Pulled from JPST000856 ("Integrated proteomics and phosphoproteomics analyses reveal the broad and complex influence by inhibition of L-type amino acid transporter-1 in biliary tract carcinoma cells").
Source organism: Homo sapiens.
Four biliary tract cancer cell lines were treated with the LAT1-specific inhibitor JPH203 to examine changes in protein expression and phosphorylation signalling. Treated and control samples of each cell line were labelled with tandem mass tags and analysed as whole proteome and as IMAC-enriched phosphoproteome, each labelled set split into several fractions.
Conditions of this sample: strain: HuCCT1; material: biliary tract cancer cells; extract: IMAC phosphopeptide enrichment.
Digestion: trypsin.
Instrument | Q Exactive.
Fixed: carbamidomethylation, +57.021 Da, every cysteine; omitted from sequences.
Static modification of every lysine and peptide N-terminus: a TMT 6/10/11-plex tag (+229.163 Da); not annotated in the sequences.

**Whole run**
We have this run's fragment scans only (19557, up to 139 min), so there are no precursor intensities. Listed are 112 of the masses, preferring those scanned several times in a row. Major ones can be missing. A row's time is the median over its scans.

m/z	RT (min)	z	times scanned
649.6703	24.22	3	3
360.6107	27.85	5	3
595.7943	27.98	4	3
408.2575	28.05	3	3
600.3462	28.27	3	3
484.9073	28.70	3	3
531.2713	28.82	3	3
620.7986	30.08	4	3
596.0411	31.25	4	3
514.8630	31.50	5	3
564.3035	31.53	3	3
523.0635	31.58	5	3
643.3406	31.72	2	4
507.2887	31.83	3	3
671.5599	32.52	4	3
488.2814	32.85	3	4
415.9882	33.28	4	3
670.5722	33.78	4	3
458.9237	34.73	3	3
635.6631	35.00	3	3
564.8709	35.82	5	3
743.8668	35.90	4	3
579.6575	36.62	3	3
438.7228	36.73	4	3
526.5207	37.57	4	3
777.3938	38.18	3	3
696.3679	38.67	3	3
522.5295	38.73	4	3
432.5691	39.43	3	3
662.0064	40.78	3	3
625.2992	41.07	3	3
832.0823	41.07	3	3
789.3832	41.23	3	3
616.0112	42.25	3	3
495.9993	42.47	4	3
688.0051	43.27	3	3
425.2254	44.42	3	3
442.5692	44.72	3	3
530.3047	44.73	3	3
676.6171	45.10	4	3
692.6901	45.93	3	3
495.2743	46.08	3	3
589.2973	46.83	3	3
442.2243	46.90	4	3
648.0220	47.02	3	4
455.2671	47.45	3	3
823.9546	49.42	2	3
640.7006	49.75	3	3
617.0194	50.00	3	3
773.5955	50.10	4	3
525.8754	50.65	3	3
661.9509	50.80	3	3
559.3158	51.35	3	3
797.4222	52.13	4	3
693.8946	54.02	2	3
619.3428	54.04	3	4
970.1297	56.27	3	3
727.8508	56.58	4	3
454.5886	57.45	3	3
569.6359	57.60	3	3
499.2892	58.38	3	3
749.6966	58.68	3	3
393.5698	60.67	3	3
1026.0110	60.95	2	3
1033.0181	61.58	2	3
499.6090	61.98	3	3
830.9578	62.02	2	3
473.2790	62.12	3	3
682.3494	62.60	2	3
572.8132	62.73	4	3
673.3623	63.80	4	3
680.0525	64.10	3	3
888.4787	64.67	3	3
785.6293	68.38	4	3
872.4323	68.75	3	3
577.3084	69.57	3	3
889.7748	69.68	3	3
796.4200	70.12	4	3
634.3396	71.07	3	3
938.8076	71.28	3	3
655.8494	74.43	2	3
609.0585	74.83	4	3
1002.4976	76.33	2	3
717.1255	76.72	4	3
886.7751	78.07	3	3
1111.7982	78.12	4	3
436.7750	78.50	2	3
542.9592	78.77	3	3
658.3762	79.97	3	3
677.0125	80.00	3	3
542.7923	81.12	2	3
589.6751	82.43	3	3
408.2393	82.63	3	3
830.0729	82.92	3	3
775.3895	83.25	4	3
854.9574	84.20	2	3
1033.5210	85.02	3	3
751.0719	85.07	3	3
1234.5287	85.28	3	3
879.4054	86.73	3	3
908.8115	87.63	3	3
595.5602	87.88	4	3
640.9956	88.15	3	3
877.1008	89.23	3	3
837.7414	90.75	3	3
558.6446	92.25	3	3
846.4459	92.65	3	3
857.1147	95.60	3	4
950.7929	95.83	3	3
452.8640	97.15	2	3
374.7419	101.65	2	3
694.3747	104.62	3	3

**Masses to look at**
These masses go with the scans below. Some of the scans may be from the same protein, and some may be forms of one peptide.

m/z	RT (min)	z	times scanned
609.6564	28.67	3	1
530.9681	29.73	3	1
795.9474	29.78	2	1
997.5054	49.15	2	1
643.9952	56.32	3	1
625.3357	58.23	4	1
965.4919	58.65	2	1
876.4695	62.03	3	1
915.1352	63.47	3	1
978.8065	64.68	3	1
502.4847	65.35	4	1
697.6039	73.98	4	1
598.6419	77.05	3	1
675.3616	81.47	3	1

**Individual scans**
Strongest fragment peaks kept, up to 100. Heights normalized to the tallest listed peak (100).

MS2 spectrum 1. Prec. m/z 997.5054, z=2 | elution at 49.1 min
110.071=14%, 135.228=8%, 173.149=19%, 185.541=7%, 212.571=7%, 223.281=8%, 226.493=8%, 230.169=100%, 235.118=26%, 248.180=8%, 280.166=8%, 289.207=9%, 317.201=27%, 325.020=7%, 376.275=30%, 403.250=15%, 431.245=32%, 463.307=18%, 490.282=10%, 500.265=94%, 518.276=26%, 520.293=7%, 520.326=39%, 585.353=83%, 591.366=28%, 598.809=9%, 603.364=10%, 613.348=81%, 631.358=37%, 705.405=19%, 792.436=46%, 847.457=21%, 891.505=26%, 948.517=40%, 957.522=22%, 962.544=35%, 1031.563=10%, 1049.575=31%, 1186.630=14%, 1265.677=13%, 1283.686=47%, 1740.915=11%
Fragment matches: 376.275 is y1; 463.307 is y2; 520.326 is y3; 591.366 is y4; 705.405 is y5; 792.436 is y6; 891.505 is y7; 962.544 is y8; 1049.575 is y9; 1186.630 is y10; 1283.686 is y11; 317.201 is b1; 431.245 is b2; 1031.563 is y9-H2O; 1265.677 is y11-H2O; 500.265 is b3-H3PO4; 613.348 is b4-H3PO4; 847.457 is b6-H3PO4; 289.207 is a1; 403.250 is a2; 948.517 is parent-H3PO4²⁺; 235.118 is PH internal; 110.071 is H immonium; 230.169 is whole tag
First choice: SNS[Phospho]LPHSAVSNAGSK (0.85); alternatively SNSLPHS[Phospho]AVSNAGSK (0.15)
The doubt is over which residue is modified.
Protein: WD repeat-containing protein 20 (WDR20, Q8TBZ3)

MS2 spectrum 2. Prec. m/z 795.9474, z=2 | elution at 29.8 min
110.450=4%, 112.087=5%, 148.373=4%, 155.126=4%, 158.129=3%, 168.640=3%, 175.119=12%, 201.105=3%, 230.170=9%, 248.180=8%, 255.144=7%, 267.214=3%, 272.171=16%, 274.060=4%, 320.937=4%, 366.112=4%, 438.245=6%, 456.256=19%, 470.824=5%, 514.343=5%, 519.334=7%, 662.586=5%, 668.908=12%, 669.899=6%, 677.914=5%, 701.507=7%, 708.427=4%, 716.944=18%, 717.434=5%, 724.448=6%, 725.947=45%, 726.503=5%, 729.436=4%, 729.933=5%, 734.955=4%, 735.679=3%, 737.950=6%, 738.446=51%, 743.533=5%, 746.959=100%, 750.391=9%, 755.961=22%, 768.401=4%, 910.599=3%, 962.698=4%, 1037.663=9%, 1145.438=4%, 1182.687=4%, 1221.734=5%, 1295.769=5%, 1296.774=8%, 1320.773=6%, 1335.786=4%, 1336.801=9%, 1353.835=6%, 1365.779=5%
Fragment matches: 175.119 is y1; 272.171 is y2; 456.256 is y4; 743.533 is b2; 255.144 is y2-NH3; 438.245 is y4-H2O; 750.391 is y7-H3PO4; 726.503 is b2-NH3; 1037.663 is b5-H3PO4; 519.334 is b5-H3PO4²⁺; 1221.734 is b7-H3PO4; 746.959 is parent-H3PO4²⁺; 112.087 is R-NH3 immonium; 230.170 is whole tag
First choice: KRPQS[Phospho]PSPR (0.99)
Protein: Protein SCAF11 (SCAF11, Q99590)

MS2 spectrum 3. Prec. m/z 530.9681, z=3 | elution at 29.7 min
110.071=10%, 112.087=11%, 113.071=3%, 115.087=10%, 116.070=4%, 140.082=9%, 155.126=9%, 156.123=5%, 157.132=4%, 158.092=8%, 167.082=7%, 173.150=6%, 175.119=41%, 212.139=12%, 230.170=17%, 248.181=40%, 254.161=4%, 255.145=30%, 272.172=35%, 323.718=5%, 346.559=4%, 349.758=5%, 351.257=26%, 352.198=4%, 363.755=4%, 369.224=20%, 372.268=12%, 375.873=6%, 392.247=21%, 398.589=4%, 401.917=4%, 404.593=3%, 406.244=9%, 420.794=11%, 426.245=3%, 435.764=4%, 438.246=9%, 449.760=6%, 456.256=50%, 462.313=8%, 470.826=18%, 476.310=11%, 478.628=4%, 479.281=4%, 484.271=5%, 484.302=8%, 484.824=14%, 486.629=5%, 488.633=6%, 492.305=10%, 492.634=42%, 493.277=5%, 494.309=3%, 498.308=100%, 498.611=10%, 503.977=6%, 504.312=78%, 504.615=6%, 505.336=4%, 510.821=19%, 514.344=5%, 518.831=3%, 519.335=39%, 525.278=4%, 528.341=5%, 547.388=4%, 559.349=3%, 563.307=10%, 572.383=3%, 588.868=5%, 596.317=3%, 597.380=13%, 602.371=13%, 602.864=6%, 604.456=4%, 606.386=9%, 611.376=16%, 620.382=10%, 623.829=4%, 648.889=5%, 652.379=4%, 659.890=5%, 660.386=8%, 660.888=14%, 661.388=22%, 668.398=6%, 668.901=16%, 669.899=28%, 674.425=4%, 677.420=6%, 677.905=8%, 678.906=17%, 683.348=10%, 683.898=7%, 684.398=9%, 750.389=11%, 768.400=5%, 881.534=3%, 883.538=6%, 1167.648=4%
Same neutral mass as scan 2, in a different charge state and at about the same time. Shared peaks include that scan's y1, y2 and y4.
Fragment matches: 175.119 is y1; 272.172 is y2; 456.256 is y4; 372.268 is b2²⁺; 420.794 is b3²⁺; 484.824 is b4²⁺; 158.092 is y1-NH3; 254.161 is y2-H2O; 255.145 is y2-NH3; 438.246 is y4-H2O; 525.278 is y5-H3PO4; 750.389 is y7-H3PO4; 363.755 is b2-NH3²⁺; 476.310 is b4-NH3²⁺; 519.335 is b5-H3PO4²⁺; 611.376 is b7-H3PO4²⁺; 498.308 is parent-H3PO4³⁺; 112.087 is R-NH3 immonium; 230.170 is whole tag
First choice: KRPQS[Phospho]PSPR (0.95)
Protein: Protein SCAF11 (SCAF11, Q99590)

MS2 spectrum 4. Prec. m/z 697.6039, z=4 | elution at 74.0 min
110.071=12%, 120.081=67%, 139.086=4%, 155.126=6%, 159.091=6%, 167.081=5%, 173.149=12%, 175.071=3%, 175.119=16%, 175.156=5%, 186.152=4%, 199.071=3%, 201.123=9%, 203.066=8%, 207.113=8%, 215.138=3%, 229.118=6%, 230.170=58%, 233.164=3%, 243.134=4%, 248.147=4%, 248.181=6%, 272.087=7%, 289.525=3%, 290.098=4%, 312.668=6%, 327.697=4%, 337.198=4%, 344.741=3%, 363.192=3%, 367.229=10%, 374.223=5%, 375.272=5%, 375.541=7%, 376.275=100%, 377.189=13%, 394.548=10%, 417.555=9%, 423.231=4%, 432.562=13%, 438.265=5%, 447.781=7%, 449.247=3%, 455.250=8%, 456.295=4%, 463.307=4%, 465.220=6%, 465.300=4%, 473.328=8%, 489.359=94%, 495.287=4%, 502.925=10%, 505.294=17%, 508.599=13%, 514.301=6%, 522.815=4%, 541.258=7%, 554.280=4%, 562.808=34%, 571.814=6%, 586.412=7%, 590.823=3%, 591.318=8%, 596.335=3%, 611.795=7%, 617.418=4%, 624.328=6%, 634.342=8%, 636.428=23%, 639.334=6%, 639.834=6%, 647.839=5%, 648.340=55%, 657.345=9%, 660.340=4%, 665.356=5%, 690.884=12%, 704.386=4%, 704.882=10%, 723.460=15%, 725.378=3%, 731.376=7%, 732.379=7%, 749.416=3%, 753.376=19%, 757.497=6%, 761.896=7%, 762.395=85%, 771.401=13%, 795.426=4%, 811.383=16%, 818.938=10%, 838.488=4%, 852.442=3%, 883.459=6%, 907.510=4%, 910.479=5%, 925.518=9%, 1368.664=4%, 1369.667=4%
Fragment matches: nothing assigned
First choice: no confident match

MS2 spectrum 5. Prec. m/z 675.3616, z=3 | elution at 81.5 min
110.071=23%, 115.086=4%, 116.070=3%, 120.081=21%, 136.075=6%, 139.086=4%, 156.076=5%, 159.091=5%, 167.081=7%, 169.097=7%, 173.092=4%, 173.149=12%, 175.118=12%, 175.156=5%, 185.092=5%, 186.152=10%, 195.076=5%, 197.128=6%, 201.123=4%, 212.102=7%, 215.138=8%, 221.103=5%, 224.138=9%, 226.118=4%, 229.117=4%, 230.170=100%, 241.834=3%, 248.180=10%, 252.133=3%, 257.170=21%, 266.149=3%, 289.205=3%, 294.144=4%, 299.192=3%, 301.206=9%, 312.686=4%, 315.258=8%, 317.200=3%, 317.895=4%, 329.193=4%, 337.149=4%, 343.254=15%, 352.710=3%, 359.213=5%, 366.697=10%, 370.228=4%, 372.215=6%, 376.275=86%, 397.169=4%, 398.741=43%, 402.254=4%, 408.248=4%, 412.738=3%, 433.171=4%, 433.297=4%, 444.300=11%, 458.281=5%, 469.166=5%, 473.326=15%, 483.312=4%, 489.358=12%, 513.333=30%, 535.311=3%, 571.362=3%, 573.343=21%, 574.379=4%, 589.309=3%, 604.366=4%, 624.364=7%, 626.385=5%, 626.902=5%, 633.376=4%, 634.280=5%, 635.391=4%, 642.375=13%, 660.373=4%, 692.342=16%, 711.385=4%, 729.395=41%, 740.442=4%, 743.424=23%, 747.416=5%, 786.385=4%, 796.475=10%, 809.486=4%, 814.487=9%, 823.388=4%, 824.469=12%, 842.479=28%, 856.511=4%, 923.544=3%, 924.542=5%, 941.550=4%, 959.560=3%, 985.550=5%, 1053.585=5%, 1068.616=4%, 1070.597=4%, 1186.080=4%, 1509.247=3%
Fragment matches: 376.275 is y1; 513.333 is y2; 257.170 is y2²⁺; 642.375 is y3; 743.424 is y4; 372.215 is y4²⁺; 856.511 is y5; 985.550 is y6; 343.254 is b1; 444.300 is b2; 573.343 is b3; 660.373 is b4; 624.364 is y3-H2O; 312.686 is y3-H2O²⁺; 729.395 is b5-H3PO4; 842.479 is b6-H3PO4; 941.550 is b7-H3PO4; 1070.597 is b8-H3PO4; 315.258 is a1; 110.071 is H immonium; 230.170 is whole tag
First choice: ITESS[Phospho]LVEITEHK (0.95)
Protein: Protein SCAF11 (SCAF11, Q99590)

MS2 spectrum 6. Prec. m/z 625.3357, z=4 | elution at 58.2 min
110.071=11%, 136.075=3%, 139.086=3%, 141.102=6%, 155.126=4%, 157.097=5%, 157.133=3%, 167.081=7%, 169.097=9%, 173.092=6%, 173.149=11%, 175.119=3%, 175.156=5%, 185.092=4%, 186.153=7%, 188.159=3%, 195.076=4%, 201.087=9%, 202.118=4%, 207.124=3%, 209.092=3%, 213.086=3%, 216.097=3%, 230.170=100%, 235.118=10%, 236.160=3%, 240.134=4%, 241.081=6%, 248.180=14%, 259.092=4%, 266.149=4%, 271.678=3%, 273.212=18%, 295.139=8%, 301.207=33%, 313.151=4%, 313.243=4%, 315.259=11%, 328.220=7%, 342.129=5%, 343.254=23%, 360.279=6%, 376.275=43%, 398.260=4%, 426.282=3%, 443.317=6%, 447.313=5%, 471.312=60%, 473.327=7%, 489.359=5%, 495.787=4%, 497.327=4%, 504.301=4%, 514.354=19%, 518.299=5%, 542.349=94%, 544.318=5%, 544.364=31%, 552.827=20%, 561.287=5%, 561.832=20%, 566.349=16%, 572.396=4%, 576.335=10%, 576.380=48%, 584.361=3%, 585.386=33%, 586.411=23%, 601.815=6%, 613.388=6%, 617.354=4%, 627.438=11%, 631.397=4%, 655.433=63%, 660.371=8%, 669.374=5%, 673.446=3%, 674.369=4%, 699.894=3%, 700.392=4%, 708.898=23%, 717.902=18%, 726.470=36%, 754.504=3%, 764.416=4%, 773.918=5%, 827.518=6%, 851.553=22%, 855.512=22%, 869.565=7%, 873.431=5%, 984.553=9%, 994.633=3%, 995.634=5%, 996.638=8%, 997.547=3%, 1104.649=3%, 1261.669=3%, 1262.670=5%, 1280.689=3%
Fragment matches: 376.275 is y1; 447.313 is y2; 544.364 is y3; 631.397 is y4; 601.815 is y8²⁺; 343.254 is b1; 471.312 is b2; 542.349 is b3; 655.433 is b4; 726.470 is b5; 855.512 is b6; 984.553 is b7; 613.388 is y4-H2O; 504.301 is y7-H3PO4²⁺; 1104.649 is y8-H3PO4; 552.827 is y8-H3PO4²⁺; 660.371 is y10-H3PO4²⁺; 708.898 is y11-H3PO4²⁺; 315.259 is a1; 443.317 is a2; 514.354 is a3; 627.438 is a4; 827.518 is a6; 141.102 is PA-CO internal; 157.097 is PS-CO internal; 167.081 is PS-H2O internal; 169.097 is PA internal; 173.092 is AE-CO internal; 185.092 is PS internal; 201.087 is AE internal; 207.124 is PH-CO internal; 216.097 is SQ internal; 235.118 is PH internal; 241.081 is EE-H2O internal; 259.092 is EE internal; 295.139 is PSQ-H2O internal; 313.151 is PSQ internal; 110.071 is H immonium; 230.170 is whole tag
First choice: LQALAEEPSQPHT[Phospho]RSPAK (0.55); alternatively LQALAEEPSQPHTRS[Phospho]PAK (0.45)
The doubt is over which residue is modified.
Protein: Rho guanine nucleotide exchange factor 16 (ARHGEF16, Q5VV41)

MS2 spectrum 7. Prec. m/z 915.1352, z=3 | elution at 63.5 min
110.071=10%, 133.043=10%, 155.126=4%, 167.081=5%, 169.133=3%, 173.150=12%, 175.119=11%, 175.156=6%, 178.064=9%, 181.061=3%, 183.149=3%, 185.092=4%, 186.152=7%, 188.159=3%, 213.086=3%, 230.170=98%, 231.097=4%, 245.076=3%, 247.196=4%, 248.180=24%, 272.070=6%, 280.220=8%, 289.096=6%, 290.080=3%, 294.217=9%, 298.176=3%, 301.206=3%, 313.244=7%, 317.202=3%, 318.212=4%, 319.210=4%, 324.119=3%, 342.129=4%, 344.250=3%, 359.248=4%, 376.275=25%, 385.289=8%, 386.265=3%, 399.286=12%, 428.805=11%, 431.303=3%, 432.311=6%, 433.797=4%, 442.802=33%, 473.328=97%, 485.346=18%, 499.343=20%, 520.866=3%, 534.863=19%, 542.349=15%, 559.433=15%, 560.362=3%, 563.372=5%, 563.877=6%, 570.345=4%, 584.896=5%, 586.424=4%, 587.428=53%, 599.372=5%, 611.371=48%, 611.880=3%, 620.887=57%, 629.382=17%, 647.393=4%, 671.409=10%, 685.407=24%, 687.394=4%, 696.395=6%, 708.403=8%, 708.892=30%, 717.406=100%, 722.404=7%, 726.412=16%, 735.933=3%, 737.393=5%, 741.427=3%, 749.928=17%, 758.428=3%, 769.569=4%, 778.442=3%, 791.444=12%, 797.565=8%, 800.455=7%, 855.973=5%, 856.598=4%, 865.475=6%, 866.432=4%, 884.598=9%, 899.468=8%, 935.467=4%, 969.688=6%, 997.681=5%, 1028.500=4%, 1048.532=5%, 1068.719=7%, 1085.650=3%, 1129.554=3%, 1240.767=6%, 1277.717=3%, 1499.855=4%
Fragment matches: 376.275 is y1; 473.328 is y2; 560.362 is y3; 647.393 is y4; 587.428 is b1; 294.217 is b1²⁺; 797.565 is b3; 399.286 is b3²⁺; 884.598 is b4; 442.802 is b4²⁺; 997.681 is b5; 499.343 is b5²⁺; 1068.719 is b6; 534.863 is b6²⁺; 563.372 is b7²⁺; 1240.767 is b8; 620.887 is b8²⁺; 685.407 is b9²⁺; 749.928 is b10²⁺; 359.248 is y1-NH3; 542.349 is y3-H2O; 629.382 is y4-H2O; 758.428 is y5-NH3; 433.797 is b4-H2O²⁺; 611.880 is b8-H2O²⁺; 791.444 is b11-H3PO4²⁺; 855.973 is b12-H3PO4²⁺; 559.433 is a1; 769.569 is a3; 856.598 is a4; 969.688 is a5; 167.081 is SP-H2O internal; 185.092 is SP internal; 245.076 is DE internal; 272.070 is EC-H2O internal; 289.096 is CQ internal; 290.080 is EC internal; 298.176 is PLS internal; 133.043 is C(cam) immonium; 230.170 is whole tag; 563.877 is b7²⁺ 13C
First choice: KPLSLAGDEET[Phospho]ECQSSPK (0.98)
Protein: tRNA 2'-phosphotransferase 1 (TRPT1, Q86TN4)

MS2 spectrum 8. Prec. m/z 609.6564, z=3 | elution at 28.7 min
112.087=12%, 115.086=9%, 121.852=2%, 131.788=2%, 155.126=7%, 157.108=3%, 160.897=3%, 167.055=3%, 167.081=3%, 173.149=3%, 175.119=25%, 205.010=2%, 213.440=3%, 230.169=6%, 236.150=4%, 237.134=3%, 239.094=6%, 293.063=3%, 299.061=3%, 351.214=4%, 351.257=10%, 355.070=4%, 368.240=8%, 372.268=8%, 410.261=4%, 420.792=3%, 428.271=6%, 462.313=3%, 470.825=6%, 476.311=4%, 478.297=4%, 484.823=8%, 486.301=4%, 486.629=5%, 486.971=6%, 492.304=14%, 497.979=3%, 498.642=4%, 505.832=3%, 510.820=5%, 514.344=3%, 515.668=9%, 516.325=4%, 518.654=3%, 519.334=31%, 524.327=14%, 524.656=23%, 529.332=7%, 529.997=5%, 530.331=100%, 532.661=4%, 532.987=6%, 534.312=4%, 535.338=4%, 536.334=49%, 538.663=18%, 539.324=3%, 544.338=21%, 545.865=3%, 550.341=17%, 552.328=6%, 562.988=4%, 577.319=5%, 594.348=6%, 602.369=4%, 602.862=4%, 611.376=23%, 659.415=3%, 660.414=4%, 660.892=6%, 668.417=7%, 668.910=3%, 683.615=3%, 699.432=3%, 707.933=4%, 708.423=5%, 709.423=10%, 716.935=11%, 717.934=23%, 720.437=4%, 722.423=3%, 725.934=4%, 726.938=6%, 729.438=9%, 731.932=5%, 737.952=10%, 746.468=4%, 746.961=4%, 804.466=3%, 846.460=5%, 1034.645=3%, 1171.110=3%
Compared with scan 3, this peptide measures about 236.06 Da heavier. Shared peaks include that scan's b2²⁺, b3²⁺, b4²⁺ and y1.
Fragment matches: 175.119 is y1; 428.271 is y3; 372.268 is b2²⁺; 420.792 is b3²⁺; 484.823 is b4²⁺; 157.108 is y1-H2O; 410.261 is y3-H2O; 594.348 is y5-H3PO4; 476.311 is b4-NH3²⁺; 519.334 is b5-H3PO4²⁺; 112.087 is R-NH3 immonium; 230.169 is whole tag
First choice: KRPQS[Phospho]PS[Phospho]PRR (0.70)
Protein: Protein SCAF11 (SCAF11, Q99590), if the peptide is right

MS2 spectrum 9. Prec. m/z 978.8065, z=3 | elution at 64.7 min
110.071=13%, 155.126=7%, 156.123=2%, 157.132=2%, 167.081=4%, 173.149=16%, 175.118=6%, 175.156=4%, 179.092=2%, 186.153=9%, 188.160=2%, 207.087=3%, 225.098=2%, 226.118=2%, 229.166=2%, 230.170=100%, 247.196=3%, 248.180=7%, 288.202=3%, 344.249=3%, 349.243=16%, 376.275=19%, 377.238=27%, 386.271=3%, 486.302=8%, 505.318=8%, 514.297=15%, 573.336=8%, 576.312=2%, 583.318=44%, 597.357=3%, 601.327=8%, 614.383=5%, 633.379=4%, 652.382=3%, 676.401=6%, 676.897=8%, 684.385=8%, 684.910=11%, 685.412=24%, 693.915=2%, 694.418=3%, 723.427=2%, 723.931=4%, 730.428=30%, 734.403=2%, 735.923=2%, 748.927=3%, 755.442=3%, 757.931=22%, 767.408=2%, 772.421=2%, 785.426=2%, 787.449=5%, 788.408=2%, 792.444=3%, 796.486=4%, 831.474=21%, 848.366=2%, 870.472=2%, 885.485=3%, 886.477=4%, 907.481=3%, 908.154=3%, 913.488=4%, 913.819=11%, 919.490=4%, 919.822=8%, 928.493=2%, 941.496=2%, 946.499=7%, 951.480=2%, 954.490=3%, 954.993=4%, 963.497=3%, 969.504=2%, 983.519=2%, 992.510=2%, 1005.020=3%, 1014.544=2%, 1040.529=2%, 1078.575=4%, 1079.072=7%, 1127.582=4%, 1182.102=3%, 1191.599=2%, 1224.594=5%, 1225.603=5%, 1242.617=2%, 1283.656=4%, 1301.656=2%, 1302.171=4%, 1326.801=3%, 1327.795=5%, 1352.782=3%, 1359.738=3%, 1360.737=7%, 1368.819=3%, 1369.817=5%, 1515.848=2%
Fragment matches: 376.275 is y1; 505.318 is y2; 633.379 is y3; 730.428 is y4; 831.474 is y5; 946.499 is y6; 652.382 is y7²⁺; 757.931 is y9²⁺; 377.238 is b1; 514.297 is b2; 928.493 is y6-H2O; 748.927 is y9-H2O²⁺; 792.444 is y10-H3PO4²⁺; 885.485 is y11-H3PO4²⁺; 1078.575 is y15-H3PO4²⁺; 583.318 is b3-H3PO4; 767.408 is b5-H3PO4; 969.504 is b7-H3PO4; 349.243 is a1; 486.302 is a2; 684.385 is PNKD internal; 110.071 is H immonium; 230.170 is whole tag; 1079.072 is y15-H3PO4²⁺ 13C
First choice: FHS[Phospho]PSTTWS[Phospho]PNKDTPQEK (0.35); alternatively FHSPST[Phospho]TWS[Phospho]PNKDTPQEK (0.20); alternatively FHSPSTT[Phospho]WS[Phospho]PNKDTPQEK (0.20); alternatively FHSPS[Phospho]TTWS[Phospho]PNKDTPQEK (0.20)
The doubt is over which residue is modified.
Protein: Protein SCAF11 (SCAF11, Q99590)

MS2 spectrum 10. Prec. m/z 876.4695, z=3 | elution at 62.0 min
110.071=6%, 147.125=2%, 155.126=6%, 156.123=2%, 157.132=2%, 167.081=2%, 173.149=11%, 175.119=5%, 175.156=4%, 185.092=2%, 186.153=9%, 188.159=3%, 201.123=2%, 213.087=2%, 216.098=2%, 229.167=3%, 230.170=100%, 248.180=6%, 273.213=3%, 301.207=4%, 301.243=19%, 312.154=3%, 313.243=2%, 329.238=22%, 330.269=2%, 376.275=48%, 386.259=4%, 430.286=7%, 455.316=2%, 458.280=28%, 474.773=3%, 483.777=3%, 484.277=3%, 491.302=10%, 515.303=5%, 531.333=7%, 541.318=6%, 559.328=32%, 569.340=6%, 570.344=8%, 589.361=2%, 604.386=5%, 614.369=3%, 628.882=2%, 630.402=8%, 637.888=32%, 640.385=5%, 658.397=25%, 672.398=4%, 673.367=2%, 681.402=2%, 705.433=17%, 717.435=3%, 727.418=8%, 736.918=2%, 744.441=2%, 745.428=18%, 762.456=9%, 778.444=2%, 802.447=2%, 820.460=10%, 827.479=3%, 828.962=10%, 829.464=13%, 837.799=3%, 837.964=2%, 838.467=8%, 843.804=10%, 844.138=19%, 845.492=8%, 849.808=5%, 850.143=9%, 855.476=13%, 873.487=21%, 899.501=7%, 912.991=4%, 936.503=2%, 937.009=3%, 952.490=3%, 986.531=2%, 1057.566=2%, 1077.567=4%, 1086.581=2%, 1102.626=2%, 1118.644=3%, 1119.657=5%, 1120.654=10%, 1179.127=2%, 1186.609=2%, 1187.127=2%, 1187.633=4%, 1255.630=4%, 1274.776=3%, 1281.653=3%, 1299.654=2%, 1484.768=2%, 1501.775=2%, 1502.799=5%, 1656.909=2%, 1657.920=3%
Fragment matches: 376.275 is y1; 491.302 is y2; 604.386 is y3; 705.433 is y4; 820.460 is y5; 589.361 is y6²⁺; 1274.776 is y7; 637.888 is y7²⁺; 329.238 is b1; 458.280 is b2; 559.328 is b3; 658.397 is b4; 745.428 is b5; 873.487 is b6; 1057.566 is b8; 1186.609 is b9; 802.447 is y5-H2O; 628.882 is y7-H2O²⁺; 672.398 is y8-H3PO4²⁺; 736.918 is y9-H3PO4²⁺; 1656.909 is y11-H3PO4; 828.962 is y11-H3PO4²⁺; 936.503 is y13-H3PO4²⁺; 541.318 is b3-H2O; 640.385 is b4-H2O; 727.418 is b5-H2O; 855.476 is b6-H2O; 1255.630 is b10-H3PO4; 912.991 is b13-H3PO4²⁺; 1077.567 is b16-H3PO4²⁺; 301.243 is a1; 430.286 is a2; 531.333 is a3; 630.402 is a4; 717.435 is a5; 845.492 is a6; 843.804 is parent-H3PO4³⁺; 167.081 is PS-H2O internal; 185.092 is PS internal; 201.123 is TV internal; 216.098 is SQ internal; 455.316 is PK internal; 570.344 is PKD internal; 899.501 is PKDTID internal; 230.170 is whole tag; 829.464 is y11-H3PO4²⁺ 13C; 844.138 is parent-H3PO4³⁺ 13C; 937.009 is y13-H3PO4²⁺ 13C; 1657.920 is y11-H3PO4 13C
First choice: VETVSQPSES[Phospho]PKDTIDK (0.90)
Protein: Protein SCAF11 (SCAF11, Q99590)

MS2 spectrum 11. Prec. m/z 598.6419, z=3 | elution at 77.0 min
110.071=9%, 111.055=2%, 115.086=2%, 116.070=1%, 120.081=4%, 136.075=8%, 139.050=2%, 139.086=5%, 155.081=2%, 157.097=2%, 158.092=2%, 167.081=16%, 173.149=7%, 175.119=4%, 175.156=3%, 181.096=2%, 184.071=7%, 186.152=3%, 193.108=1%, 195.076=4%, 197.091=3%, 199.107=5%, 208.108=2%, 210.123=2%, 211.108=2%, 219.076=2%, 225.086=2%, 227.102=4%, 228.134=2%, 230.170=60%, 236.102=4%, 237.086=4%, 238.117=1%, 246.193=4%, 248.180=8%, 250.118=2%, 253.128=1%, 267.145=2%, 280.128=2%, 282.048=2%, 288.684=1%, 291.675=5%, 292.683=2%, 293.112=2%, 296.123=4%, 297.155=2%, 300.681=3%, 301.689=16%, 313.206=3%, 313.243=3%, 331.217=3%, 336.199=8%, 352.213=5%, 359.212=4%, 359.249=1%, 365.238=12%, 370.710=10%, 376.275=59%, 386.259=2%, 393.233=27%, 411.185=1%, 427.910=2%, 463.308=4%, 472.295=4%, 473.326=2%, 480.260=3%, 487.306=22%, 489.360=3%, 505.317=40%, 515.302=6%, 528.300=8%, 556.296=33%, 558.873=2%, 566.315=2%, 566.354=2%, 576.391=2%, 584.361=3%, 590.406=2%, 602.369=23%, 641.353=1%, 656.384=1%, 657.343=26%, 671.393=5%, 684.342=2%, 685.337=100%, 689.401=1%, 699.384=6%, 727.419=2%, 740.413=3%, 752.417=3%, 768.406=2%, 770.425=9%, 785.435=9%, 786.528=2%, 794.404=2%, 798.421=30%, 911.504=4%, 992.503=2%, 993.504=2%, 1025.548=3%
Fragment matches: 376.275 is y1; 505.317 is y2; 602.369 is y3; 301.689 is y3²⁺; 393.233 is b1; 556.296 is b2; 685.337 is b3; 798.421 is b4; 911.504 is b5; 1025.548 is b6; 359.249 is y1-NH3; 487.306 is y2-H2O; 584.361 is y3-H2O; 292.683 is y3-H2O²⁺; 671.393 is y4-H3PO4; 336.199 is y4-H3PO4²⁺; 785.435 is y5-H3PO4; 365.238 is a1; 528.300 is a2; 657.343 is a3; 770.425 is a4; 199.107 is PE-CO internal; 227.102 is PE internal; 228.134 is LN internal; 282.048 is NS[Phospho] internal; 293.112 is YE internal; 136.075 is Y immonium; 230.170 is whole tag
First choice: YYEILNS[Phospho]PEK (0.99)
Protein: 14-3-3 protein beta/alpha (YWHAB, P31946) (or a close relative)

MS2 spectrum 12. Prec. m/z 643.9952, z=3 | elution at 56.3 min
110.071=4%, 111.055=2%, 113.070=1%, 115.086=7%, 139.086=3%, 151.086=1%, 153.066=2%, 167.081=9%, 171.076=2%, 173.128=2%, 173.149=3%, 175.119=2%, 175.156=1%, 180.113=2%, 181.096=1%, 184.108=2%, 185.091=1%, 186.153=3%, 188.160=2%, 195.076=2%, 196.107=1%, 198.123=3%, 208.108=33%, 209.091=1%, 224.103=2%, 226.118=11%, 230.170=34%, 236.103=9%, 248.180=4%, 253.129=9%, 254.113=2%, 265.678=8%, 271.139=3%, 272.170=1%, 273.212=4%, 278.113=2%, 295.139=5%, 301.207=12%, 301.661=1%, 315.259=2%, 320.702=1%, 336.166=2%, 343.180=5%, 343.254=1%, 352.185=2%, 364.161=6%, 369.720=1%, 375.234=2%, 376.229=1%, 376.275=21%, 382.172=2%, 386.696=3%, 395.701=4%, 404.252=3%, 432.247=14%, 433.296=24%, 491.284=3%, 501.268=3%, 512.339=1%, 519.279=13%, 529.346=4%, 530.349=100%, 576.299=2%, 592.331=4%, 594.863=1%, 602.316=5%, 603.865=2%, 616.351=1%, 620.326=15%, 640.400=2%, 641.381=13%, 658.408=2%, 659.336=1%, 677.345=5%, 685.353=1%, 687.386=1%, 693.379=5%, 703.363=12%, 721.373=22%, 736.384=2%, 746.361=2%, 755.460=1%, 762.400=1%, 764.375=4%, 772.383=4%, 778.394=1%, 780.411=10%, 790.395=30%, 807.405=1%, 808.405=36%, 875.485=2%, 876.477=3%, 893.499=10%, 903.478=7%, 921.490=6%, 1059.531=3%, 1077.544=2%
Fragment matches: 376.275 is y1; 433.296 is y2; 530.349 is y3; 265.678 is y3²⁺; 658.408 is y4; 755.460 is y5; 301.207 is b1; 432.247 is b2; 519.279 is b3; 620.326 is b4; 721.373 is b5; 808.405 is b6; 921.490 is b7; 512.339 is y3-H2O; 640.400 is y4-H2O; 641.381 is y4-NH3; 369.720 is y5-NH3²⁺; 501.268 is b3-H2O; 602.316 is b4-H2O; 703.363 is b5-H2O; 790.395 is b6-H2O; 903.478 is b7-H2O; 1077.544 is b9-H3PO4; 273.212 is a1; 404.252 is a2; 491.284 is a3; 592.331 is a4; 693.379 is a5; 780.411 is a6; 893.499 is a7; 198.123 is PQ-CO internal; 226.118 is PQ internal; 230.170 is whole tag
First choice: AMSTTSISS[Phospho]PQPGK (0.70); alternatively AMSTTSIS[Phospho]SPQPGK (0.25)
The doubt is over which residue is modified.
Protein: Drebrin-like protein (DBNL, Q9UJU6)

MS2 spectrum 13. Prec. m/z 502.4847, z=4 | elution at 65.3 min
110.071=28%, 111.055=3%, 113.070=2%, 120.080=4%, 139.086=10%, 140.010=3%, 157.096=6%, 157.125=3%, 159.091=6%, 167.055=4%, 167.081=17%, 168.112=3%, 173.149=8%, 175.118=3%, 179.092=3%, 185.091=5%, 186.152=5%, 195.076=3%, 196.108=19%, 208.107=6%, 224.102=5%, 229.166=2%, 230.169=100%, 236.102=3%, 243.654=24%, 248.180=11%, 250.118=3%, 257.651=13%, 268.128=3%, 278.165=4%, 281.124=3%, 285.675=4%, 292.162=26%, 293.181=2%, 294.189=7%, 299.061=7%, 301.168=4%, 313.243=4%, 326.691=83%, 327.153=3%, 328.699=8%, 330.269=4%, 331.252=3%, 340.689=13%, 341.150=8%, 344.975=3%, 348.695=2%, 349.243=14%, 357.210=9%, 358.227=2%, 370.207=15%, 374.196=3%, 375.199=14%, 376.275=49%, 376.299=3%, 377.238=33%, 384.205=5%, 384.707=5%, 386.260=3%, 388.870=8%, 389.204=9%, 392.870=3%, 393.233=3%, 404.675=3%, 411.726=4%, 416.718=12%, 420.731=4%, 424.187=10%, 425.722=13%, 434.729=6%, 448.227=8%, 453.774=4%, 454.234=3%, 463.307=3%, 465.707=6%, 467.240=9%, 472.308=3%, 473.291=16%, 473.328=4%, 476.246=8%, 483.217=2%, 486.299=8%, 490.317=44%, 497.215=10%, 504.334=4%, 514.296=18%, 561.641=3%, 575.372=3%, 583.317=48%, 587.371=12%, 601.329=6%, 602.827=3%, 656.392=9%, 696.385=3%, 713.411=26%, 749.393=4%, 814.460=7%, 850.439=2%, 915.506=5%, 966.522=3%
Fragment matches: 376.275 is y1; 490.317 is y2; 587.371 is y3; 294.189 is y3²⁺; 377.238 is b1; 514.296 is b2; 257.651 is b2²⁺; 341.150 is b3²⁺; 472.308 is y2-H2O; 473.291 is y2-NH3; 285.675 is y3-NH3²⁺; 656.392 is y4-H3PO4; 328.699 is y4-H3PO4²⁺; 583.317 is b3-H3PO4; 292.162 is b3-H3PO4²⁺; 340.689 is b4-H3PO4²⁺; 384.205 is b5-H3PO4²⁺; 424.187 is b5-H2O²⁺; 434.729 is b6-H3PO4²⁺; 349.243 is a1; 486.299 is a2; 110.071 is H immonium; 120.080 is F immonium; 159.091 is W immonium; 230.169 is whole tag
First choice: FHS[Phospho]PSTTWS[Phospho]PNK (0.90); alternatively FHSPS[Phospho]TTWS[Phospho]PNK (0.05)
The doubt is over which residue is modified.
Protein: Protein SCAF11 (SCAF11, Q99590)

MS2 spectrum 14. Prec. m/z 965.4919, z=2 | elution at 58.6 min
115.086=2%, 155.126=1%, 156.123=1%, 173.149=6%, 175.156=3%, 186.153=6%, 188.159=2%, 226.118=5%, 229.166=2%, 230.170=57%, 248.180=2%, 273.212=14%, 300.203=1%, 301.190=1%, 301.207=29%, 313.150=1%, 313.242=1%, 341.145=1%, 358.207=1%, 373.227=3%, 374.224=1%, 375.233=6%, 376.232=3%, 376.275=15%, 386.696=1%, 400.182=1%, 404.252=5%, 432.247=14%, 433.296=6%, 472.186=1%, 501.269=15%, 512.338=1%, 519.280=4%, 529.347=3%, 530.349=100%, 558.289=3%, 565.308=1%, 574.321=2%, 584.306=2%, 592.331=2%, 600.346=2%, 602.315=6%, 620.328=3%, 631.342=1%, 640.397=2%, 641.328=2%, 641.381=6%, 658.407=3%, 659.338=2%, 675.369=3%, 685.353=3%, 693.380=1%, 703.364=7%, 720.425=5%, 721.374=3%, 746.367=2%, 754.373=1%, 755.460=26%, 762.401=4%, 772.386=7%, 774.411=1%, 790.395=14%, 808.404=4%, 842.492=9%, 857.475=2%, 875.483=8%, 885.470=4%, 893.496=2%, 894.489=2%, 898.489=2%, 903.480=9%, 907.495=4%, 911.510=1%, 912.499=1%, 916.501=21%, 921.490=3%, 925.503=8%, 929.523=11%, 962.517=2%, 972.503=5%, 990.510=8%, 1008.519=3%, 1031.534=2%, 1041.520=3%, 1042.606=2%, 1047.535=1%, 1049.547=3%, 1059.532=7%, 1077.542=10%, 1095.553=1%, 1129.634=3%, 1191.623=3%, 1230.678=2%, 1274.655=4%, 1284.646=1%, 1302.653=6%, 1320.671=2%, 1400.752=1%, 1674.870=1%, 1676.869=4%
Fragment matches: 376.275 is y1; 433.296 is y2; 530.349 is y3; 658.407 is y4; 755.460 is y5; 842.492 is y6; 929.523 is y7; 1042.606 is y8; 301.207 is b1; 432.247 is b2; 519.280 is b3; 620.328 is b4; 721.374 is b5; 512.338 is y3-H2O; 640.397 is y4-H2O; 641.381 is y4-NH3; 911.510 is y7-H2O; 912.499 is y7-NH3; 1400.752 is y12-H3PO4; 501.269 is b3-H2O; 602.315 is b4-H2O; 703.364 is b5-H2O; 790.395 is b6-H3PO4; 903.480 is b7-H3PO4; 990.510 is b8-H3PO4; 1077.542 is b9-H3PO4; 1302.653 is b11-H3PO4; 273.212 is a1; 404.252 is a2; 592.331 is a4; 693.380 is a5; 916.501 is parent-H3PO4²⁺; 226.118 is PQ internal; 313.150 is SPQ internal; 400.182 is SSPQ internal; 230.170 is whole tag
First choice: AMSTTS[Phospho]ISSPQPGK (0.45); alternatively AMSTT[Phospho]SISSPQPGK (0.30); alternatively AMST[Phospho]TSISSPQPGK (0.10); alternatively AMSTTSIS[Phospho]SPQPGK (0.05)
The doubt is over which residue is modified.
Protein: Drebrin-like protein (DBNL, Q9UJU6)

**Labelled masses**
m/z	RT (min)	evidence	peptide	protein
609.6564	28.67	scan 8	KRPQS[Phospho]PS[Phospho]PRR (uncertain)	SCAF11, if the peptide is right
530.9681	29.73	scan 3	KRPQS[Phospho]PSPR	SCAF11
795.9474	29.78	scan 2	KRPQS[Phospho]PSPR	SCAF11
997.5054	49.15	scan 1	SNS[Phospho]LPHSAVSNAGSK (site uncertain)	WDR20
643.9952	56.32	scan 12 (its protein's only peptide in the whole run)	AMSTTSISS[Phospho]PQPGK (site uncertain)	DBNL (rests on one peptide)
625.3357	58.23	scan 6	LQALAEEPSQPHT[Phospho]RSPAK (site uncertain)	ARHGEF16
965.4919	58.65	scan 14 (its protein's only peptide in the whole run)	AMSTTS[Phospho]ISSPQPGK (site uncertain)	DBNL (rests on one peptide)
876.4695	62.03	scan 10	VETVSQPSES[Phospho]PKDTIDK	SCAF11
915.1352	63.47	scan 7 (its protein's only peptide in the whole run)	KPLSLAGDEET[Phospho]ECQSSPK	TRPT1 (rests on one peptide)
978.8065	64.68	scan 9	FHS[Phospho]PSTTWS[Phospho]PNKDTPQEK (site uncertain)	SCAF11
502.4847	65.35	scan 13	FHS[Phospho]PSTTWS[Phospho]PNK (site uncertain)	SCAF11
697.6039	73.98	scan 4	unassigned	-
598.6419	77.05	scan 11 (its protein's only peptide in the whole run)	YYEILNS[Phospho]PEK	YWHAB (or a close relative) (rests on one peptide)
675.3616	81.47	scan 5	ITESS[Phospho]LVEITEHK	SCAF11

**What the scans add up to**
- Scans 2, 3, 5, 9, 10 and 13: 5 peptides of Protein SCAF11 (SCAF11, Q99590). These scans cover residues 584-596, 767-783 and 794-820 of its 1463 residues. Scan 8 may belong here too.